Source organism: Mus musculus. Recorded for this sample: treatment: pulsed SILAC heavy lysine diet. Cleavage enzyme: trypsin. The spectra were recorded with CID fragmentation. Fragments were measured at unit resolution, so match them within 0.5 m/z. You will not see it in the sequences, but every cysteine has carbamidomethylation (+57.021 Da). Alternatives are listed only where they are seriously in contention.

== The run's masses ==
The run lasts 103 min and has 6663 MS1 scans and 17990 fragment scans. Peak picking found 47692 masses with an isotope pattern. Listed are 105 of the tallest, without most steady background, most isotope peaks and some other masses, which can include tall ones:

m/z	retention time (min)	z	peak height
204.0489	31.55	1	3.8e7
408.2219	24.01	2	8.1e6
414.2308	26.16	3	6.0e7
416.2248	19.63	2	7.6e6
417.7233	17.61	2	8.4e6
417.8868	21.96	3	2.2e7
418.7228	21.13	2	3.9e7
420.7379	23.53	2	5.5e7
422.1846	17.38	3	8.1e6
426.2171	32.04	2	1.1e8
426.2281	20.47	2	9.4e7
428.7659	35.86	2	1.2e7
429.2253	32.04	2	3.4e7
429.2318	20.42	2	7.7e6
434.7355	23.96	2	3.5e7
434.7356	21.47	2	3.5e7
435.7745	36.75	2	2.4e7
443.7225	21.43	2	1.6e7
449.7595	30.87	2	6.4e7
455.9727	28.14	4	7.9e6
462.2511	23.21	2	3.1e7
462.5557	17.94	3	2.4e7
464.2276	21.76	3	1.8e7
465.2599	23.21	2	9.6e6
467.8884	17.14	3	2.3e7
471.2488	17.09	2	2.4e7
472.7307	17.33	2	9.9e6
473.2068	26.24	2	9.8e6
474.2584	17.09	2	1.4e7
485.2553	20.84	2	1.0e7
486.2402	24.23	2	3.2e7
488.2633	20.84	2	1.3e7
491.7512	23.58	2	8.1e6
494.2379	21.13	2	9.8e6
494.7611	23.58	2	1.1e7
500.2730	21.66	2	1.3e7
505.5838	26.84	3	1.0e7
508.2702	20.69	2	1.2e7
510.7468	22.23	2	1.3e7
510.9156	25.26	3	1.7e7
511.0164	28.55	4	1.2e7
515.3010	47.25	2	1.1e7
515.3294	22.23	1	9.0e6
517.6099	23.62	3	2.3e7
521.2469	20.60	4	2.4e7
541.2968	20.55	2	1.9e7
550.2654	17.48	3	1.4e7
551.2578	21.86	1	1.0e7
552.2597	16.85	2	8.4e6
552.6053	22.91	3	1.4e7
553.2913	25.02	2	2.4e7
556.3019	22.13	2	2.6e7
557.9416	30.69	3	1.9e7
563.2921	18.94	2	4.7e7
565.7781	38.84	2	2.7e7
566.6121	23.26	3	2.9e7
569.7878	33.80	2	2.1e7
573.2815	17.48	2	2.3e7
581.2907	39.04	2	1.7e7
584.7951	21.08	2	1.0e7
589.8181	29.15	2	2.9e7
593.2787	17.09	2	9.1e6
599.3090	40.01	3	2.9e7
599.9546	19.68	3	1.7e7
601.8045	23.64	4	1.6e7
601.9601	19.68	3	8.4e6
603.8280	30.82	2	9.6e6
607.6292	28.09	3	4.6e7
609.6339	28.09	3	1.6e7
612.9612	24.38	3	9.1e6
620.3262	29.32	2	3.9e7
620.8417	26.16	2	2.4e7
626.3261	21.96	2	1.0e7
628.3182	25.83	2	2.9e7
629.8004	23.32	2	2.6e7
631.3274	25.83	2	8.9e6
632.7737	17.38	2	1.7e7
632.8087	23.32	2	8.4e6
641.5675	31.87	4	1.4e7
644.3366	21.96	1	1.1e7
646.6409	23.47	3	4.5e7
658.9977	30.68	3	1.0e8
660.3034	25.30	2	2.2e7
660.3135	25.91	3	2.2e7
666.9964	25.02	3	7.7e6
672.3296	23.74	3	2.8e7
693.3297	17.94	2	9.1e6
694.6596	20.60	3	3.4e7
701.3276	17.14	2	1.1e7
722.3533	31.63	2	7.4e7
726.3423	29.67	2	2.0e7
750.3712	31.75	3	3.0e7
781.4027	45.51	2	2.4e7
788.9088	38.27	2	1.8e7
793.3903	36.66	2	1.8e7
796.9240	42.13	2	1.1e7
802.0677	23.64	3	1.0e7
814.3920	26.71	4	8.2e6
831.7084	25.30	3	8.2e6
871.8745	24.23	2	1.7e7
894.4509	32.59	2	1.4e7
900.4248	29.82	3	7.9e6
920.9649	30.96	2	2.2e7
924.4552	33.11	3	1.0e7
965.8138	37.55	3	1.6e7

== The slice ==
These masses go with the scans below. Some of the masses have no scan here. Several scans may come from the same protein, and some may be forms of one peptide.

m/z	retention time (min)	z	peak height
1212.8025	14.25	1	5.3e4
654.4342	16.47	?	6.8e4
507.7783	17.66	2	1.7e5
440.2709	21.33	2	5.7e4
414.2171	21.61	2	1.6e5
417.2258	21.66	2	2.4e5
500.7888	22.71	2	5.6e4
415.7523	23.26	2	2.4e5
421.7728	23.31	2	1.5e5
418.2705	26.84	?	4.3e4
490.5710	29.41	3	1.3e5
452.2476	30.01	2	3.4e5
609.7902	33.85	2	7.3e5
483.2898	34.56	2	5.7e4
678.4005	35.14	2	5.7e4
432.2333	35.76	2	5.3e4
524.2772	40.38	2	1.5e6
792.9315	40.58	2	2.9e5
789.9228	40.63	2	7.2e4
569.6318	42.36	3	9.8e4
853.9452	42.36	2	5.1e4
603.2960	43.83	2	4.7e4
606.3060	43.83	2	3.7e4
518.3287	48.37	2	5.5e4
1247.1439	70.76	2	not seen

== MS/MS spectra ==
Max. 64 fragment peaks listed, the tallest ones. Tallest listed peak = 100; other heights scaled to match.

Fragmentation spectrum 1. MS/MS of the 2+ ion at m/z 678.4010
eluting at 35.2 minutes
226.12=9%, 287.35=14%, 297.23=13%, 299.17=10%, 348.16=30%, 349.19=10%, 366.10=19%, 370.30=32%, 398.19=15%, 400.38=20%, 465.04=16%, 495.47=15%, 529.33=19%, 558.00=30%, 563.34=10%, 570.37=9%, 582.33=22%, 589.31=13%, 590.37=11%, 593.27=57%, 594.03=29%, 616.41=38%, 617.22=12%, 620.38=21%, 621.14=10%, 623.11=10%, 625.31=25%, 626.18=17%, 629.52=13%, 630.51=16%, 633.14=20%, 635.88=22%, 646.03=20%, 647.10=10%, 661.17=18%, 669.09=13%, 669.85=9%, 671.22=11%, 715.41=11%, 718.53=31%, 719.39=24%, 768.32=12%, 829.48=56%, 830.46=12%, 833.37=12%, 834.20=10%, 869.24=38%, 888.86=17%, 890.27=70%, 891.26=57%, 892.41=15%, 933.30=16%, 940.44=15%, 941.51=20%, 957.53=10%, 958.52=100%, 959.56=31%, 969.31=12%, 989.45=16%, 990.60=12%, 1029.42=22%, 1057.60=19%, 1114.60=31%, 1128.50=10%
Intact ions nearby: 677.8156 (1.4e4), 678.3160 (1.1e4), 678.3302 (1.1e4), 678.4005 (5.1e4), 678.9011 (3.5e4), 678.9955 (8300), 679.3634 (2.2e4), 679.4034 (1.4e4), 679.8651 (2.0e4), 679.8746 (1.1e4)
Match: GLAGVENVSELK(+6)K(+6) [99%]
From: Glycogen phosphorylase, muscle form (Pygm, Q9WUB3)
Annotated peaks:
mz,ion
958.52,y8
593.27,y11^2+
829.48,y7
616.41,y5
1114.60,y10
959.56,y8 isotope
558.00,y10^2+
400.38,y3
941.51,y8-NH3
529.33,y4
1057.60,y9
398.19,b5
287.35,y2
830.46,y7 isotope
617.22,y5 isotope
715.41,y6
299.17,b4

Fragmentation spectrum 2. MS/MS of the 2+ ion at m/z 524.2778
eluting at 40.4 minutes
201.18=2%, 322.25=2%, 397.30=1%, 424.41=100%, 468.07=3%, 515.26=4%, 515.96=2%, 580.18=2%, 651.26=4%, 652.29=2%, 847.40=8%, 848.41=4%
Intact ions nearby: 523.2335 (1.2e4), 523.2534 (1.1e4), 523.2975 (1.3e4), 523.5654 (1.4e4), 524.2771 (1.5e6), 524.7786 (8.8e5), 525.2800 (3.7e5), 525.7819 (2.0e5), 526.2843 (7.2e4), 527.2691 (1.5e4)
Match: LSPVAEEFR [99%]
From: Apolipoprotein A-I (Apoa1, Q00623)
Annotated peaks:
mz,ion
424.41,y7^2+
847.40,y7
651.26,y5
515.26,precursor-H2O^2+
848.41,y7 isotope
201.18,b2
580.18,y4
322.25,y2
652.29,y5 isotope
397.30,b4

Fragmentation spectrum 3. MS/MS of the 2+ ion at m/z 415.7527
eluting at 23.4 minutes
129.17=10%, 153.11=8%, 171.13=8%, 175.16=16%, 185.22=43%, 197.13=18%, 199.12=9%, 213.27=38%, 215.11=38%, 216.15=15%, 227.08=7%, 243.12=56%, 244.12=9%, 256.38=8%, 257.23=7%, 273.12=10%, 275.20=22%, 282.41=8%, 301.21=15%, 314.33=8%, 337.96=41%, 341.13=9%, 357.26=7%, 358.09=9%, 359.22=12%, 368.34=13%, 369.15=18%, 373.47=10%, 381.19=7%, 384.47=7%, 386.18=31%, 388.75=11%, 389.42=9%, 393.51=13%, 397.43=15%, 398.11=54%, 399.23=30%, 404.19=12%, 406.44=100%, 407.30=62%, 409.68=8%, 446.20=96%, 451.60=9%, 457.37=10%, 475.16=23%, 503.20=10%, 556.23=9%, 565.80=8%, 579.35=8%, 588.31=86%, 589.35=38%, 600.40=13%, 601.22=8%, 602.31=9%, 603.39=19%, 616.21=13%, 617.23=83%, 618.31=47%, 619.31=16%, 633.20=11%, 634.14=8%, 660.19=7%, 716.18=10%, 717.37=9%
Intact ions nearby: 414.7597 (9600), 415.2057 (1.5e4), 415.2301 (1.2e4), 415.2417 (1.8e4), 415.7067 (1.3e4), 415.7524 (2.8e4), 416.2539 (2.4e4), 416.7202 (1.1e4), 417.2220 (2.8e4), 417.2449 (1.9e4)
Match: LELAEKK [95%]
From: Tropomyosin alpha-1 chain (Tpm1, P58771) (or a close relative)
Annotated peaks:
mz,ion
406.44,precursor-H2O^2+
588.31,y5
243.12,b2
589.35,y5 isotope
215.11,a2
475.16,y4
275.20,y2
359.22,y6^2+
404.19,y3
556.23,b5

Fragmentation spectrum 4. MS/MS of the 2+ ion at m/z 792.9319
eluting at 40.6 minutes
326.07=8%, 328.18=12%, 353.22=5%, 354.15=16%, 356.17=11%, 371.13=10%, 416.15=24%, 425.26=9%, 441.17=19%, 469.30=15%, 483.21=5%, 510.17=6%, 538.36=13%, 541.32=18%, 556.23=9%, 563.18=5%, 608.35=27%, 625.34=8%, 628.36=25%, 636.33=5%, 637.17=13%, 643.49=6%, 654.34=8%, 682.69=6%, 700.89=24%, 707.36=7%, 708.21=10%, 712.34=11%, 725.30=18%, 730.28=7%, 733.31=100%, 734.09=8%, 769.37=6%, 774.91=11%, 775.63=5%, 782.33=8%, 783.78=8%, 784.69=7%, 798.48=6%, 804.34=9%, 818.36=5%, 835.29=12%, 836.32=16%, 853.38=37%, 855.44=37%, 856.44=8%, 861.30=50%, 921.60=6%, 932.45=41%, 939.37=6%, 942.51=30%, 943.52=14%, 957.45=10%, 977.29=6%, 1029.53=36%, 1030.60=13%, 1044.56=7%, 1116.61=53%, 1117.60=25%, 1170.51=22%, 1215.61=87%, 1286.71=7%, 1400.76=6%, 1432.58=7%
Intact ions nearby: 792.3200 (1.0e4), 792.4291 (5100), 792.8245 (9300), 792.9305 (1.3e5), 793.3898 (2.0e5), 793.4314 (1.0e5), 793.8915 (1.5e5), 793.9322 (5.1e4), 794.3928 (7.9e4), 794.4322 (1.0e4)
Match: AIGGGLSSSGGLSSSTIK(+6) [99%]
From: Keratin, type II cytoskeletal 6A (Krt6a, P50446) (or a close relative)
Annotated peaks:
mz,ion
1116.61,y12
855.44,y9
1029.53,y11
942.51,y10
1117.60,y12 isotope
628.36,y6
700.89,y16^2+
541.32,y5
469.30,b6
943.52,y10 isotope
538.36,b7-H2O
1030.60,y11 isotope
328.18,a5
712.34,b9-H2O
356.17,b5
957.45,b12
556.23,b7
856.44,y9 isotope
783.78,precursor-H2O^2+
625.34,b8-H2O
730.28,b9
1044.56,b13
1286.71,y14
1432.58,b17
939.37,b12-H2O
769.37,b10-H2O
643.49,b8
798.48,y8
1400.76,y16

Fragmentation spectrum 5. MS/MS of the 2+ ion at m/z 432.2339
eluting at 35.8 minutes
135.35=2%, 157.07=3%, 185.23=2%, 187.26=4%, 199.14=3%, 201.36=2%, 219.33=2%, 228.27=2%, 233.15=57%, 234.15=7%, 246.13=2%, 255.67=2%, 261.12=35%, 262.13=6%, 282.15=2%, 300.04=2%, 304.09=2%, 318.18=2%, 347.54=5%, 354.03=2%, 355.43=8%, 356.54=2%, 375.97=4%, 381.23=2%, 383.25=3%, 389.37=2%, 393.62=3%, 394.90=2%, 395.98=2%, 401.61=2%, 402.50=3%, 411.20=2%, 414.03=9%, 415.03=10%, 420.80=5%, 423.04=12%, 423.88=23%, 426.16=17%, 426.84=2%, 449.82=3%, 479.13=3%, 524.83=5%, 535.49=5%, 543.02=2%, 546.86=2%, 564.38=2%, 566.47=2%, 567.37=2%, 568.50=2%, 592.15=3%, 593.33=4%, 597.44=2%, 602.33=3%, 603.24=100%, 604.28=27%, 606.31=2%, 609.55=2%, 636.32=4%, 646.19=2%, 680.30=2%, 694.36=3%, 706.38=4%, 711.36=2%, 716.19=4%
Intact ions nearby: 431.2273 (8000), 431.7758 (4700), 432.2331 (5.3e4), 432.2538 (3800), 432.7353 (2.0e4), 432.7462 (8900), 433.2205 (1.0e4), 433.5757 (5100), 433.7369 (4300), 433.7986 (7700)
Match: FLGYTEK(+6) [99%]
From: Epoxide hydrolase 1 (Ephx1, Q9D379)
Annotated peaks:
mz,ion
603.24,y5
233.15,a2
261.12,b2
604.28,y5 isotope
423.04,precursor-H2O^2+
383.25,y3
318.18,b3
711.36,b6
282.15,y2

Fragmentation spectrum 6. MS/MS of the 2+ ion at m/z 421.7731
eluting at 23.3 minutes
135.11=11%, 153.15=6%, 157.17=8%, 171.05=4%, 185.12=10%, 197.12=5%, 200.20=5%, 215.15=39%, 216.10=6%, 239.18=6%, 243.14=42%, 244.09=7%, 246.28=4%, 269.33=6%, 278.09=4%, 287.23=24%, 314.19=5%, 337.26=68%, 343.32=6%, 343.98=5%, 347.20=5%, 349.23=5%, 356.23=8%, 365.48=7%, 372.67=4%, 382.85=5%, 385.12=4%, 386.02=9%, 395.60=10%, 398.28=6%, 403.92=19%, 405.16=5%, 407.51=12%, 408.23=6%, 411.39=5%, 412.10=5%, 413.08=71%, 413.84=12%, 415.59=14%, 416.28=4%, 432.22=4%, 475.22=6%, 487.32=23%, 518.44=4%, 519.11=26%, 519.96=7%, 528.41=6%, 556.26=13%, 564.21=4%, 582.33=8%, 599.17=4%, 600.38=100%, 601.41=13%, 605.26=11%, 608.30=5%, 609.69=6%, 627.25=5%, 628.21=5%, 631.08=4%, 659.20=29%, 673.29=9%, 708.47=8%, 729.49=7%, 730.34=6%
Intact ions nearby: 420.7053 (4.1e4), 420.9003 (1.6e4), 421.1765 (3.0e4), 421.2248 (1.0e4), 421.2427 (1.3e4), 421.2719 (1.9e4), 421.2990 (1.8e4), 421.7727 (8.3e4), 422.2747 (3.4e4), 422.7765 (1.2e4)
Relative to scan 3, the neutral mass is about 12.04 Da heavier. Shared peaks include that scan's b2 and b5. Moved by the same mass: scan 3's y2 to 287.23, y3 to 416.28, y4 to 487.32, y5 to 600.38.
Match: LELAEK(+6)K(+6) [99%]
From: Tropomyosin alpha-1 chain (Tpm1, P58771) (or a close relative)
Annotated peaks:
mz,ion
600.38,y5
413.08,precursor-H2O^2+
243.14,b2
215.15,a2
287.23,y2
487.32,y4
601.41,y5 isotope
556.26,b5
135.11,y1-H2O
673.29,b6-NH3
582.33,y5-H2O
356.23,b3
729.49,y6
398.28,y3-H2O
153.15,y1
416.28,y3

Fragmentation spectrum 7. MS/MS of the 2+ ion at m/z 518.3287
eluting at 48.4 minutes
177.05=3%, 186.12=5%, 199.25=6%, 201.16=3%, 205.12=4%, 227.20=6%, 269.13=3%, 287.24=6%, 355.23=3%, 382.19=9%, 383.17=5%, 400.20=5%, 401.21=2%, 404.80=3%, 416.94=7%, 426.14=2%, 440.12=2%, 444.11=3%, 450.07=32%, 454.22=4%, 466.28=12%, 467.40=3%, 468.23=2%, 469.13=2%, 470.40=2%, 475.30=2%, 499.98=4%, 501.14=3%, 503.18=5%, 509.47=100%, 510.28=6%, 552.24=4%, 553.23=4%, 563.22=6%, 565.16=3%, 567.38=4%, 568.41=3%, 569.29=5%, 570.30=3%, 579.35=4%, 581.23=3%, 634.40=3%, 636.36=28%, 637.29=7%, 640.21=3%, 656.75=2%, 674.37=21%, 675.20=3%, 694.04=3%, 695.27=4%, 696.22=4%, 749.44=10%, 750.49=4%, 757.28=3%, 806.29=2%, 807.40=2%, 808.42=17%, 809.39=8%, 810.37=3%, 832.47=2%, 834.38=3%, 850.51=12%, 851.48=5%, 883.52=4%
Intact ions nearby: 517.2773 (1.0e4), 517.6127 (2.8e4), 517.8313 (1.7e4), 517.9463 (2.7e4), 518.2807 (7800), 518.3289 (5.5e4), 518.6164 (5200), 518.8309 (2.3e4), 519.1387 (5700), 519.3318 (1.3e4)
Match: ANTIGISLIK(+6) [99%]
From: Glycerol-3-phosphate dehydrogenase [NAD(+)], cytoplasmic (Gpd1, P13707)
Annotated peaks:
mz,ion
509.47,precursor-H2O^2+
636.36,y6
466.28,y4
850.51,y8
749.44,y7
382.19,b4-H2O
637.29,y6 isotope
400.20,b4
186.12,b2
851.48,y8 isotope
750.49,y7 isotope
579.35,y5
552.24,b6-H2O
883.52,b9
467.40,y4 isotope
570.30,b6
269.13,b3-H2O
832.47,y8-H2O
440.12,b5-NH3
401.21,b4 isotope

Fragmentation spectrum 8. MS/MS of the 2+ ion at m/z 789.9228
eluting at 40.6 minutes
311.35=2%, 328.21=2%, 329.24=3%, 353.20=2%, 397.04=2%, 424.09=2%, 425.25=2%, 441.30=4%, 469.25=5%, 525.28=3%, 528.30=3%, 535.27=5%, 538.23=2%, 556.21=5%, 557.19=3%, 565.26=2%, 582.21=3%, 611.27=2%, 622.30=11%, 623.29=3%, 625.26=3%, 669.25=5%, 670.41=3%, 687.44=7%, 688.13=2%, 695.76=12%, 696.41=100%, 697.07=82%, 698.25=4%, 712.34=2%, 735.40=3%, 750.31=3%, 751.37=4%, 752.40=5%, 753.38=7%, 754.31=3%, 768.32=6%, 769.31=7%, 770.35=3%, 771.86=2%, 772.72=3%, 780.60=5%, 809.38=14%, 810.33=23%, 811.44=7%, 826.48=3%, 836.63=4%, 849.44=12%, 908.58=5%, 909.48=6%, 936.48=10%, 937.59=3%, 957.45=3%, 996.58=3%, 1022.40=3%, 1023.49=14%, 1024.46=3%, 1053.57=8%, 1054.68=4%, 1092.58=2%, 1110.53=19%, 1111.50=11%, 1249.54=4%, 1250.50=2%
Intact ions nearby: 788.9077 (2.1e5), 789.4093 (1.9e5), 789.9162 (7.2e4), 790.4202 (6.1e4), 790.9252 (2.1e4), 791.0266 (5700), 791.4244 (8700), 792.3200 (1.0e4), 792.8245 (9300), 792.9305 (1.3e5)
Relative to scan 4, the neutral mass is about 6.02 Da lighter. Recurring here: that scan's b6, b7 and b12. Shifted by that mass: scan 4's y5 to 535.27, y6 to 622.30, y9 to 849.44, y10 to 936.48, y11 to 1023.49.
Match: AIGGGLSSSGGLSSSTIK [99%]
From: Keratin, type II cytoskeletal 6A (Krt6a, P50446) (or a close relative)
Annotated peaks:
mz,ion
1110.53,y12
1023.49,y11
849.44,y9
1111.50,y12 isotope
622.30,y6
936.48,y10
769.31,b10-H2O
535.27,y5
556.21,b7
469.25,b6
441.30,a6
957.45,b12
625.26,b8-H2O
770.35,b10-H2O isotope
1024.46,y11 isotope
623.29,y6 isotope
937.59,y10 isotope
528.30,a7
735.40,y7
1092.58,y12-H2O
328.21,a5
712.34,b9-H2O
538.23,b7-H2O

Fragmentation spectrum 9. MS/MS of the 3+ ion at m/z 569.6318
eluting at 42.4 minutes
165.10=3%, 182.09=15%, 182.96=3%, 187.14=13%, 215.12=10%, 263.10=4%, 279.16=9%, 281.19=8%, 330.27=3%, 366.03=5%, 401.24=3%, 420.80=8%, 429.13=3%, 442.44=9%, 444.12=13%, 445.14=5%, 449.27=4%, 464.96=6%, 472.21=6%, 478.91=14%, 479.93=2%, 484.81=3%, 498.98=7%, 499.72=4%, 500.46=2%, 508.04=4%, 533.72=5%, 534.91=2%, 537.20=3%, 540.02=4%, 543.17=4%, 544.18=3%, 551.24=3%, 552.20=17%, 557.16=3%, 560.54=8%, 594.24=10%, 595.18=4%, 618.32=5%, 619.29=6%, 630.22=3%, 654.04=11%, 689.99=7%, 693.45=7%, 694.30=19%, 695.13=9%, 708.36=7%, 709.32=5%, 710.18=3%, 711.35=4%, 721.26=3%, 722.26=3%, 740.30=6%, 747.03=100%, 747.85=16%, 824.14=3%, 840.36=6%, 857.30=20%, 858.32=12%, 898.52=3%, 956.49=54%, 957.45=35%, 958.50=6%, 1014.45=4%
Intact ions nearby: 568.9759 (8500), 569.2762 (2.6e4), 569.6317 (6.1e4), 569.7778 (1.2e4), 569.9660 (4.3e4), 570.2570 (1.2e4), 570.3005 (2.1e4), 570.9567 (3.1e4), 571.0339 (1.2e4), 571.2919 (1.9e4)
Match: DVDAAYMNK(+6)VELQAK(+6) [98%]
From: Keratin, type II cytoskeletal 6A (Krt6a, P50446) (or a close relative)
Annotated peaks:
mz,ion
747.03,y13^2+
187.14,a2
654.04,y11^2+
215.12,b2
594.24,y5
693.45,y6
472.21,b5
595.18,y5 isotope
1014.45,b9
401.24,b4
330.27,b3

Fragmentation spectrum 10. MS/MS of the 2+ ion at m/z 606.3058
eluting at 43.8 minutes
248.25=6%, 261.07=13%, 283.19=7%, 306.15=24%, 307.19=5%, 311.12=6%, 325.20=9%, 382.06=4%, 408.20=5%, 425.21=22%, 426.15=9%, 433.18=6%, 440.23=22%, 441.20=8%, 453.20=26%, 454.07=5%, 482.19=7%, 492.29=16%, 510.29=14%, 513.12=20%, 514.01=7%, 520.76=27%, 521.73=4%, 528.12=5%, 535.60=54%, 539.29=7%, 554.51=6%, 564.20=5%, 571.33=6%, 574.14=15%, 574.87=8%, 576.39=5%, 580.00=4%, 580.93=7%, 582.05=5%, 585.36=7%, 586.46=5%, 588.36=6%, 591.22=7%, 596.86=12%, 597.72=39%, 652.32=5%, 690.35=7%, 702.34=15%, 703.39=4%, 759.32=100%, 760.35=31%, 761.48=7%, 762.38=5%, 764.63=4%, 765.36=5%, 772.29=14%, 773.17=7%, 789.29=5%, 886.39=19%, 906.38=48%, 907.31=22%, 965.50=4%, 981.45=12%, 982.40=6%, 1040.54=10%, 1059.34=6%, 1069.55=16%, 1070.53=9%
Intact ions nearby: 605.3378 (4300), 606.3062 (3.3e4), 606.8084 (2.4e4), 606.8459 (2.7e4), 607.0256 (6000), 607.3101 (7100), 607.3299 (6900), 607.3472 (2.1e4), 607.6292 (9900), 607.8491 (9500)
Match: AAYFGVYDTAK(+6) [99%]
From: ADP/ATP translocase 1 (Slc25a4, P48962)
Annotated peaks:
mz,ion
759.32,y7
535.60,y9^2+
906.38,y8
597.72,precursor-H2O^2+
760.35,y7 isotope
453.20,b4
306.15,b3
440.23,y4
907.31,y8 isotope
425.21,a4
1069.55,y9
492.29,b5-H2O
702.34,y6
510.29,b5
772.29,b7
325.20,y3
1070.53,y9 isotope
441.20,y4 isotope
591.22,b6-H2O
773.17,b7 isotope
482.19,a5
585.36,y5-H2O
1059.34,b10
454.07,b4 isotope
703.39,y6 isotope

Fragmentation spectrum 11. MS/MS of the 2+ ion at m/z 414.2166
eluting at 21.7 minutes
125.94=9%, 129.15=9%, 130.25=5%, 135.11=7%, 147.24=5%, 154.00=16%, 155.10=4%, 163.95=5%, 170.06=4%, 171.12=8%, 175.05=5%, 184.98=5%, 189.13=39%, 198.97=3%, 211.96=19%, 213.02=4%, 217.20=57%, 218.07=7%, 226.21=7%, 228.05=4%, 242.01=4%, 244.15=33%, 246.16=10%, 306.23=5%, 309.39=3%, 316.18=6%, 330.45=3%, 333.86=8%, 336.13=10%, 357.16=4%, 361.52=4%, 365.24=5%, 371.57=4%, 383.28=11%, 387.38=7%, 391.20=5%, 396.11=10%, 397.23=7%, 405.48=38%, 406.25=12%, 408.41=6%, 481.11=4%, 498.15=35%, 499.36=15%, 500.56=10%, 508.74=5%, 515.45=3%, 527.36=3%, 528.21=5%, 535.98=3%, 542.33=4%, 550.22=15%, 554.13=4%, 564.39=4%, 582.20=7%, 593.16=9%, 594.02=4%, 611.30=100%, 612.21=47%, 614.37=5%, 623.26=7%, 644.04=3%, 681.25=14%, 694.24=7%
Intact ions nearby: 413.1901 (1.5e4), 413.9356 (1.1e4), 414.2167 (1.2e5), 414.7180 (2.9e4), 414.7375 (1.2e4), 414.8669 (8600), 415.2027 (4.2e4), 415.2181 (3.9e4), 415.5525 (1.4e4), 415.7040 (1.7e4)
Match: SEIDHVK [95%]
From: Keratin, type II cytoskeletal 6A (Krt6a, P50446) (or a close relative)
Annotated peaks:
mz,ion
611.30,y5
217.20,b2
612.21,y5 isotope
189.13,a2
405.48,precursor-H2O^2+
498.15,y4
681.25,b6
383.28,y3
246.16,y2
129.15,y1-H2O
582.20,b5
365.24,y3-H2O
198.97,b2-H2O

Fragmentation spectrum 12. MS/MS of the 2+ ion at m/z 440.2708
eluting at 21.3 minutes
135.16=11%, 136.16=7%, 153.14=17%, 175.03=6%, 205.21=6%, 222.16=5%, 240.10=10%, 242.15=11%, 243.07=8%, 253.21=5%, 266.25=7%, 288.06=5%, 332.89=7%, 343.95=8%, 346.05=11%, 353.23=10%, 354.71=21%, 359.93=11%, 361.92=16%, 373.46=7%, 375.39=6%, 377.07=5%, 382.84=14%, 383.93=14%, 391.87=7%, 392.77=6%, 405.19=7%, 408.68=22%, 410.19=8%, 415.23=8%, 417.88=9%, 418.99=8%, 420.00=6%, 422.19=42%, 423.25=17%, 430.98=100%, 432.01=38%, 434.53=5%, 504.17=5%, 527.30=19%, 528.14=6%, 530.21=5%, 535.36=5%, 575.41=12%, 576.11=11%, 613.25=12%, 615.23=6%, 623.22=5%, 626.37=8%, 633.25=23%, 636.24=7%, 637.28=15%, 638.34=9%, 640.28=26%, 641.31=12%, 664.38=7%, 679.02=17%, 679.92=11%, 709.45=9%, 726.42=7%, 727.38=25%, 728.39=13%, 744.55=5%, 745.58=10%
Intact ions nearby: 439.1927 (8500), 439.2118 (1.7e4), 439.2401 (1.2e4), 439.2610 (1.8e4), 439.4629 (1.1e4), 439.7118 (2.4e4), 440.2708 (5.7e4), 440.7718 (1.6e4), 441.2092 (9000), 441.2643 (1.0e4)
Match: K(+6)TSFGSLK(+6) [95%]
From: NADH dehydrogenase [ubiquinone] flavoprotein 1, mitochondrial (Ndufv1, Q91YT0)
Annotated peaks:
mz,ion
430.98,precursor-H2O^2+
727.38,b7
527.30,b5
153.14,y1
728.39,b7 isotope
135.16,y1-H2O
353.23,y3
745.58,y7
709.45,b7-H2O
410.19,y4
626.37,y6-H2O
266.25,y2
528.14,b5 isotope

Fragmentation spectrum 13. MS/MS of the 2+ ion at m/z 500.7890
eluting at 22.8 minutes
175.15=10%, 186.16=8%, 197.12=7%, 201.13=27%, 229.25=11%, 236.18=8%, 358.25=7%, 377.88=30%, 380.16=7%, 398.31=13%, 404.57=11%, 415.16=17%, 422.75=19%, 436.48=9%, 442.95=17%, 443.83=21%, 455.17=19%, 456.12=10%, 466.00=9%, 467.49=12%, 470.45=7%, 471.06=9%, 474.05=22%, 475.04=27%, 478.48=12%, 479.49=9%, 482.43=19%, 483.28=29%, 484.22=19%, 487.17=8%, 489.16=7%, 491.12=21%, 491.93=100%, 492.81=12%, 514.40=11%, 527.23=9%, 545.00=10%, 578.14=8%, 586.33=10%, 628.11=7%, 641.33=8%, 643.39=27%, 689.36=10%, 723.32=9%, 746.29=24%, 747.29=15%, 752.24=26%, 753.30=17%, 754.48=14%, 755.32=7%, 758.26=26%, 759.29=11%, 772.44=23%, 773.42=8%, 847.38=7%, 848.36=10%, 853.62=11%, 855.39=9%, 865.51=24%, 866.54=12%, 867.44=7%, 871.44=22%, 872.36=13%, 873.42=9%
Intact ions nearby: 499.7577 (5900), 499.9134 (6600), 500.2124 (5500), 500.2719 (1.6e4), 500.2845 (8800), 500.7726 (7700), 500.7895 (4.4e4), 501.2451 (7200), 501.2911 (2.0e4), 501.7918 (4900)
Match: DLEEVK(+6)QK(+6) [99%]
From: Apolipoprotein A-I (Apoa1, Q00623)
Annotated peaks:
mz,ion
491.93,precursor-H2O^2+
201.13,a2
643.39,y5
772.44,y6
415.16,y3
514.40,y4
229.25,b2
848.36,b7
586.33,b5
773.42,y6 isotope
487.17,b4
358.25,b3

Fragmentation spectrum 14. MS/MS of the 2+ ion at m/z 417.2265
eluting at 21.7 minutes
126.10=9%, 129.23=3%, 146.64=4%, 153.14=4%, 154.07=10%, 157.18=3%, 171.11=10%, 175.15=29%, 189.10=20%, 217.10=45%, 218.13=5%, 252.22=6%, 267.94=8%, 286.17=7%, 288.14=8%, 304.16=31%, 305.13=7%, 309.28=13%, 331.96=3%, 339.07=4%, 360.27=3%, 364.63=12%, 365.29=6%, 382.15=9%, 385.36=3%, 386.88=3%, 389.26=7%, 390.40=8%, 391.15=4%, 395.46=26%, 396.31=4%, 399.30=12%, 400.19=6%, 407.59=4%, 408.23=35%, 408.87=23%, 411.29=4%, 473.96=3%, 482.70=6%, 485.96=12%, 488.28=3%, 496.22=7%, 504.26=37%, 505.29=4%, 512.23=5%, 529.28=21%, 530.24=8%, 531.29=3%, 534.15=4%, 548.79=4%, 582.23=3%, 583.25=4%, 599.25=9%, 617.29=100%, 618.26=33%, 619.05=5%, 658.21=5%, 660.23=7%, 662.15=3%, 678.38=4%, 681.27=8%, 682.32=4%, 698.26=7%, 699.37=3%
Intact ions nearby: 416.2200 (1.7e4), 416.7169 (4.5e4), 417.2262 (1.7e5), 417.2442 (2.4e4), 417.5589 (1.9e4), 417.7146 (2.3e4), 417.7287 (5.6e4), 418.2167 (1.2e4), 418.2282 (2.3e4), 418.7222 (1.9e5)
Against scan 11, the neutral mass is about 6.02 Da heavier. Recurring here: scan 11's b2, b5 and b6. Moved by the same mass: scan 11's y2 to 252.22, y3 to 389.26, y4 to 504.26, y5 to 617.29.
Match: SEIDHVK(+6) [98%]
From: Keratin, type II cytoskeletal 6A (Krt6a, P50446) (or a close relative)
Annotated peaks:
mz,ion
617.29,y5
217.10,b2
504.26,y4
408.23,precursor-H2O^2+
618.26,y5 isotope
189.10,a2
309.28,y5^2+
599.25,y5-H2O
681.27,b6
389.26,y3
252.22,y2
505.29,y4 isotope
153.14,y1
682.32,b6 isotope
582.23,b5

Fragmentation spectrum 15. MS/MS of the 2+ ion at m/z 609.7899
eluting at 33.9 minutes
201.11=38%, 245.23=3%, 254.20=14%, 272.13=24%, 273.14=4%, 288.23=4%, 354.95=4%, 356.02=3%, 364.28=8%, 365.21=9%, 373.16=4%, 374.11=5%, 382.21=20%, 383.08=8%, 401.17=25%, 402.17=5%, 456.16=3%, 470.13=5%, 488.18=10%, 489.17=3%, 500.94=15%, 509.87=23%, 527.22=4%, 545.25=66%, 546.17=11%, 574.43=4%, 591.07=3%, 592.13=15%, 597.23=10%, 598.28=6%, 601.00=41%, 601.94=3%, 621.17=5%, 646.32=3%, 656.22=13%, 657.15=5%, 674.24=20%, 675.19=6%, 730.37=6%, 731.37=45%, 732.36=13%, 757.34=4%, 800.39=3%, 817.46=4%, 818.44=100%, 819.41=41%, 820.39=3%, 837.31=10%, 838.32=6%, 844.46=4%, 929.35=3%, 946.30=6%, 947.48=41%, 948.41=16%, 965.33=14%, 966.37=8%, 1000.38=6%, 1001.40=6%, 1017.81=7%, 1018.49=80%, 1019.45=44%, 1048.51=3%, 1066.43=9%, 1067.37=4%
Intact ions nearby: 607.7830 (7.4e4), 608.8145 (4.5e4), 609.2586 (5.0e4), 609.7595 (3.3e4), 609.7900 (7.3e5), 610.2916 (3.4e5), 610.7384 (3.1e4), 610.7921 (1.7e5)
Match: AEAESWYQTK(+6) [99%]
From: Keratin, type II cytoskeletal 6A (Krt6a, P50446) (or a close relative)
Annotated peaks:
mz,ion
818.44,y6
1018.49,y8
545.25,y4
731.37,y5
1019.45,y8 isotope
601.00,precursor-H2O^2+
819.41,y6 isotope
947.48,y7
201.11,b2
401.17,b4
272.13,b3
509.87,y8^2+
382.21,y3
674.24,b6
500.94,y8-H2O^2+
254.20,y2
965.33,b8
656.22,b6-H2O
732.36,y5 isotope
546.17,y4 isotope
837.31,b7
488.18,b5
365.21,y3-NH3
1066.43,b9
364.28,y3-H2O
966.37,b8 isotope
675.19,b6 isotope
1000.38,y8-H2O
838.32,b7 isotope
657.15,b6-H2O isotope
470.13,b5-H2O
402.17,b4 isotope
373.16,a4
574.43,y9^2+
527.22,y4-H2O
1067.37,b9 isotope
646.32,a6
800.39,y6-H2O
489.17,b5 isotope
1048.51,b9-H2O
929.35,y7-H2O

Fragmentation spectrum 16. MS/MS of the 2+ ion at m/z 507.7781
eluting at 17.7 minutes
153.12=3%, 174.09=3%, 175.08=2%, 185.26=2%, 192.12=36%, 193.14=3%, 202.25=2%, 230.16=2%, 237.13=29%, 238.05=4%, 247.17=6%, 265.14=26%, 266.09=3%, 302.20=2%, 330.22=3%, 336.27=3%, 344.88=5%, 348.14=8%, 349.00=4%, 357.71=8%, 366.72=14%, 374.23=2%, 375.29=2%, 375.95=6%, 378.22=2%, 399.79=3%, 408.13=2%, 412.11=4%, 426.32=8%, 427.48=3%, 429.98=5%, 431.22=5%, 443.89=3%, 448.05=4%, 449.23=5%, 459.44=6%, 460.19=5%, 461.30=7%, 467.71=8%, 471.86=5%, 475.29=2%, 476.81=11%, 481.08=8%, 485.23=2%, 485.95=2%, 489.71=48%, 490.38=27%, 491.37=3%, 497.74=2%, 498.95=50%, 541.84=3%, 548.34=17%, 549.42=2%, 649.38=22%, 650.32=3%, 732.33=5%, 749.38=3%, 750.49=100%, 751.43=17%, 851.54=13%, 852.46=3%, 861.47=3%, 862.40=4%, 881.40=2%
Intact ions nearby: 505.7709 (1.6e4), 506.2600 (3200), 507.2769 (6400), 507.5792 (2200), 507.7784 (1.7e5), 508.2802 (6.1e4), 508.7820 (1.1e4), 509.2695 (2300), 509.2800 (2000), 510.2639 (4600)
Match: YTTTSSSK(+6)K(+6) [99%]
From: Keratin, type II cytoskeletal 6A (Krt6a, P50446) (or a close relative)
Annotated peaks:
mz,ion
750.49,y7
498.95,precursor-H2O^2+
237.13,a2
265.14,b2
649.38,y6
548.34,y5
751.43,y7 isotope
366.72,y7-H2O^2+
851.54,y8
348.14,b3-H2O
426.32,y8^2+
461.30,y4
247.17,b2-H2O
449.23,b4-H2O
862.40,b8
650.32,y6 isotope
153.12,y1
852.46,y8 isotope
549.42,y5 isotope
374.23,y3

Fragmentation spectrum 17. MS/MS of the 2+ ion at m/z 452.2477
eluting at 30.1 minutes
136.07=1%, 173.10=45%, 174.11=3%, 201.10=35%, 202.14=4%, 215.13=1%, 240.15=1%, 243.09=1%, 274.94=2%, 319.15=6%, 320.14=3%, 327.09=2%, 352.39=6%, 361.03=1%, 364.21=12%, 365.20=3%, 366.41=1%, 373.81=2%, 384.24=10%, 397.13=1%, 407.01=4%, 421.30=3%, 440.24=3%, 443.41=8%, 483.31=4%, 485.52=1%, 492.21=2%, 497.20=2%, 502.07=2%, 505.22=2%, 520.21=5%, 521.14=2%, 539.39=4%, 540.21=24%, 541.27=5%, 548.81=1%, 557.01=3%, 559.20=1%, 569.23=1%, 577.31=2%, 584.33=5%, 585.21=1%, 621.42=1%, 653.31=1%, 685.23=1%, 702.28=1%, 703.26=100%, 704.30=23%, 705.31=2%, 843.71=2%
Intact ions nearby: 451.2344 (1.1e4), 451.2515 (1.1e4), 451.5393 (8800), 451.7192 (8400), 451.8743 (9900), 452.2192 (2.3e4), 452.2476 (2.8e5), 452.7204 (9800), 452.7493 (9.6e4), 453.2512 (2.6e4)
Match: SLYGVGSSK(+6) [99%]
From: Keratin, type II cytoskeletal 6A (Krt6a, P50446) (or a close relative)
Annotated peaks:
mz,ion
703.26,y7
173.10,a2
201.10,b2
540.21,y6
704.30,y7 isotope
364.21,b3
384.24,y4
443.41,precursor-H2O^2+
352.39,y7^2+
520.21,b5
541.27,y6 isotope
483.31,y5
421.30,b4
365.20,b3 isotope
521.14,b5 isotope
577.31,b6

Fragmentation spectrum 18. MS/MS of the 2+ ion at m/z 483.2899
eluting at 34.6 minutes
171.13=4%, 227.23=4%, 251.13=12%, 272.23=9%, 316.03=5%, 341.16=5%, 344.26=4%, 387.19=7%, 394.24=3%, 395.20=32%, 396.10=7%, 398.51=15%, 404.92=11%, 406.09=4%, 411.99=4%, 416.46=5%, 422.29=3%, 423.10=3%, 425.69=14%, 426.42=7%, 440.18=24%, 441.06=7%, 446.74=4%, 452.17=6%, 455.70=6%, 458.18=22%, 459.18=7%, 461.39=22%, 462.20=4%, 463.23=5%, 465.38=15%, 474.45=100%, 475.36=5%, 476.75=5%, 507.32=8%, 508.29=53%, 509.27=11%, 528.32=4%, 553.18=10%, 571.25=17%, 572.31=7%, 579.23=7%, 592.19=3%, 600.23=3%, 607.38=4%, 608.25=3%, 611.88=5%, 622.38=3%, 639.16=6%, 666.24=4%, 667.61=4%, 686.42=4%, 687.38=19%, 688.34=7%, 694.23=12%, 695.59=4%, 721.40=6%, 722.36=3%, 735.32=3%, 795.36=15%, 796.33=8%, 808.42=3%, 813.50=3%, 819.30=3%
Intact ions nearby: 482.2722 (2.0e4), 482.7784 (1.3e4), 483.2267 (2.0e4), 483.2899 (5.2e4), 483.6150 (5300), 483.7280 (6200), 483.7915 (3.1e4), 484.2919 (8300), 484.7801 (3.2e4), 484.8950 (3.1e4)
Match: GLTSVINQK(+6) [99%]
From: L-lactate dehydrogenase B chain (Ldhb, P16125)
Annotated peaks:
mz,ion
474.45,precursor-H2O^2+
508.29,y4
395.20,y3
440.18,b5-H2O
458.18,b5
571.25,b6
398.51,y7^2+
795.36,y7
694.23,y6
509.27,y4 isotope
553.18,b6-H2O
272.23,b3
396.10,y3 isotope
572.31,b6 isotope
441.06,b5-H2O isotope
459.18,b5 isotope
341.16,b4-H2O
171.13,b2
607.38,y5
813.50,b8

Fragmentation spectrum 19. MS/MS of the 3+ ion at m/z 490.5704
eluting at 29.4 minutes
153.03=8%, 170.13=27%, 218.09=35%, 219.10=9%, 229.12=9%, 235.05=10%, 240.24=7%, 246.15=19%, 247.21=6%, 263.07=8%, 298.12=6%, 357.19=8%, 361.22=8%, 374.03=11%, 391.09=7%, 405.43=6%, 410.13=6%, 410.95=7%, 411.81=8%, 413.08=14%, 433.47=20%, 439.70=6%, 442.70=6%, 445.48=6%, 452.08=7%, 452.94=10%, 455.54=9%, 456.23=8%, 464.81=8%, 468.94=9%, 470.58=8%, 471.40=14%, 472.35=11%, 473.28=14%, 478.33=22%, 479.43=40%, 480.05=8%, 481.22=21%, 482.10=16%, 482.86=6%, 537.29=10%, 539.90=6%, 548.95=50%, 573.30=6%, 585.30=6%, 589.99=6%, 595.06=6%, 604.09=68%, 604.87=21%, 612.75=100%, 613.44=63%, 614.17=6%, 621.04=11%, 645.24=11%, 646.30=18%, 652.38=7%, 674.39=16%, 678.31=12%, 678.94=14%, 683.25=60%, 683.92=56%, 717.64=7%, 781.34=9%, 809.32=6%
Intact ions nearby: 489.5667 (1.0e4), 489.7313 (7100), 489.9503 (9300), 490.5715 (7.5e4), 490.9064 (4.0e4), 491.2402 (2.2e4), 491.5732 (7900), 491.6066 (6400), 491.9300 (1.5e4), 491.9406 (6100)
Match: NMQDTVEDYK(+6)SK(+6) [99%]
From: Keratin, type II cytoskeletal 6A (Krt6a, P50446) (or a close relative)
Annotated peaks:
mz,ion
612.75,y10^2+
548.95,y9^2+ or b9^2+
218.09,a2
246.15,b2
678.31,y11^2+
374.03,b3 or y3
537.29,y4
781.34,y6
153.03,y1
240.24,y2
652.38,y5
391.09,y6^2+
589.99,b5

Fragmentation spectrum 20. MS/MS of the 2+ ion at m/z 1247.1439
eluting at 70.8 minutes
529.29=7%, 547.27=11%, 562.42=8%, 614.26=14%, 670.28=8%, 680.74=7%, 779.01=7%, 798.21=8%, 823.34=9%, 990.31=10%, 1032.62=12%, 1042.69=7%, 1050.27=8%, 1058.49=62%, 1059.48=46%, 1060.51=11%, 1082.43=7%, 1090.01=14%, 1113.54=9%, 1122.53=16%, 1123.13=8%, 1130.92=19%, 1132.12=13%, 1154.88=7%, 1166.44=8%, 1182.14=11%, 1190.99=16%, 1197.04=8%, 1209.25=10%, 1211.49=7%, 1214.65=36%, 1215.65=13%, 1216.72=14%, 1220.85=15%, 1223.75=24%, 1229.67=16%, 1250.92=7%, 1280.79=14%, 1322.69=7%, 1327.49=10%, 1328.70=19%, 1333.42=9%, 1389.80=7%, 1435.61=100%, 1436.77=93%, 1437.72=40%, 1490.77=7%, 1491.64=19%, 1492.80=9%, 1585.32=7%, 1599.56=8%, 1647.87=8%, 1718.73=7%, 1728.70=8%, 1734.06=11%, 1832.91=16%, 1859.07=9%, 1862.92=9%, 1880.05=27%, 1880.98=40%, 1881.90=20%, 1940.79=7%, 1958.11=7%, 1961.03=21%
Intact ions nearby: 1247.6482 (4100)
Match: NASLDLPYEYLRPSLVENSVTI [90%]
From: Polyunsaturated fatty acid (12S)/(13S)-lipoxygenase, epidermal-type (Alox12e, P55249)
Annotated peaks:
mz,ion
1435.61,b12
1436.77,b12 isotope
1058.49,y10
1059.48,y10 isotope
1214.65,y11
1880.05,y16
1961.03,b17
614.26,b6
1215.65,y11 isotope
1327.49,y12
1862.92,y16-NH3
1166.44,b10
1154.88,y20^2+
1490.77,y13

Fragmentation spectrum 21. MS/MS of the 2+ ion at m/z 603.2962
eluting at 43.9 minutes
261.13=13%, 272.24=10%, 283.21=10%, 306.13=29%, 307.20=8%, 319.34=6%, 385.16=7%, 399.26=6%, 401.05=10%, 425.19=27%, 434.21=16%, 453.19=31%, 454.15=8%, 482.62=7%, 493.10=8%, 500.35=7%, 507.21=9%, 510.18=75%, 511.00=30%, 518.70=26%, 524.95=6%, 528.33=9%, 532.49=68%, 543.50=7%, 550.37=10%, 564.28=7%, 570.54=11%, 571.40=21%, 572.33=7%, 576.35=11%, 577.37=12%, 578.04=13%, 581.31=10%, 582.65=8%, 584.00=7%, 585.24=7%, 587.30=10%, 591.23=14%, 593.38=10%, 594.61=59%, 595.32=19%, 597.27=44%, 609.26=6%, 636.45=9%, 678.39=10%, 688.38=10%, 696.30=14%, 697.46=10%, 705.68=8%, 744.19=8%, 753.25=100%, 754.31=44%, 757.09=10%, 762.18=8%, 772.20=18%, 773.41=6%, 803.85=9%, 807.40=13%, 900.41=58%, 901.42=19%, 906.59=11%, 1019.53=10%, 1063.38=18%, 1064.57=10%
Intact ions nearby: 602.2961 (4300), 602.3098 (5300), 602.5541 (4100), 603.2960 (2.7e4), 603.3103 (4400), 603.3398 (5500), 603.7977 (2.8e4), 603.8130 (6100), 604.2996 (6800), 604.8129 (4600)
Compared with scan 10, this peptide measures about 6.02 Da lighter. Recurring here: that scan's b3, b4, b5 and b7. Moved by the same mass: scan 10's y3 to 319.34, y4 to 434.21, y6 to 696.30, y7 to 753.25, y8 to 900.41.
Match: AAYFGVYDTAK [99%]
From: ADP/ATP translocase 1 (Slc25a4, P48962)
Annotated peaks:
mz,ion
753.25,y7
510.18,b5
532.49,y9^2+
594.61,precursor-H2O^2+
900.41,y8
597.27,y5
754.31,y7 isotope
453.19,b4
511.00,b5 isotope
306.13,b3
425.19,a4
901.42,y8 isotope
1063.38,y9
772.20,b7
434.21,y4
591.23,b6-H2O
696.30,y6
581.31,a6
1064.57,y9 isotope
454.15,b4 isotope
609.26,b6
319.34,y3

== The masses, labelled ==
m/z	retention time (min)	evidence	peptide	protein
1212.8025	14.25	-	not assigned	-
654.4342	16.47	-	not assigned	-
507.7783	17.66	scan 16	YTTTSSSK(+6)K(+6)	Krt6a (or a close relative)
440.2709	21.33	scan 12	K(+6)TSFGSLK(+6)	Ndufv1
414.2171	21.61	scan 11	SEIDHVK	Krt6a (or a close relative)
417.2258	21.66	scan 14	SEIDHVK(+6)	Krt6a (or a close relative)
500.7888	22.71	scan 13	DLEEVK(+6)QK(+6)	Apoa1
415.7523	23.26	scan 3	LELAEKK	Tpm1 (or a close relative)
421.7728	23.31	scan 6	LELAEK(+6)K(+6)	Tpm1 (or a close relative)
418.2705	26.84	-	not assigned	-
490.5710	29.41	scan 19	NMQDTVEDYK(+6)SK(+6)	Krt6a (or a close relative)
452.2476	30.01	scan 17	SLYGVGSSK(+6)	Krt6a (or a close relative)
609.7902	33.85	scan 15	AEAESWYQTK(+6)	Krt6a (or a close relative)
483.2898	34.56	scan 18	GLTSVINQK(+6)	Ldhb
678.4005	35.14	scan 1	GLAGVENVSELK(+6)K(+6)	Pygm
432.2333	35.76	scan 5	FLGYTEK(+6)	Ephx1
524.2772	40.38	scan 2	LSPVAEEFR	Apoa1
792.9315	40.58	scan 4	AIGGGLSSSGGLSSSTIK(+6)	Krt6a (or a close relative)
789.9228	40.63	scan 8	AIGGGLSSSGGLSSSTIK	Krt6a (or a close relative)
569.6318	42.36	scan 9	DVDAAYMNK(+6)VELQAK(+6)	Krt6a (or a close relative)
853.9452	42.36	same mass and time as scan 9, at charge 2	DVDAAYMNK(+6)VELQAK(+6)	Krt6a (or a close relative)
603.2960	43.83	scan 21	AAYFGVYDTAK	Slc25a4
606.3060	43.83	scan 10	AAYFGVYDTAK(+6)	Slc25a4
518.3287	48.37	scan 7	ANTIGISLIK(+6)	Gpd1
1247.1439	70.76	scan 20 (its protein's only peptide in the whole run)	NASLDLPYEYLRPSLVENSVTI	Alox12e (rests on one peptide)

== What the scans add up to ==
- Scans 2 and 13: 2 peptides of Apolipoprotein A-I (Apoa1, Q00623). These scans cover residues 112-119 and 164-172 of its 264 residues.
- Scans 4, 8, 9, 11, 14, 15, 16, 17 and 19: 7 peptides of Keratin, type II cytoskeletal 6A (Krt6a, P50446). These scans cover residues 58-66, 230-241, 262-276, 339-348, 382-388 and 523-549 of its 553 residues. 6 of the peptides could also come from a close relative.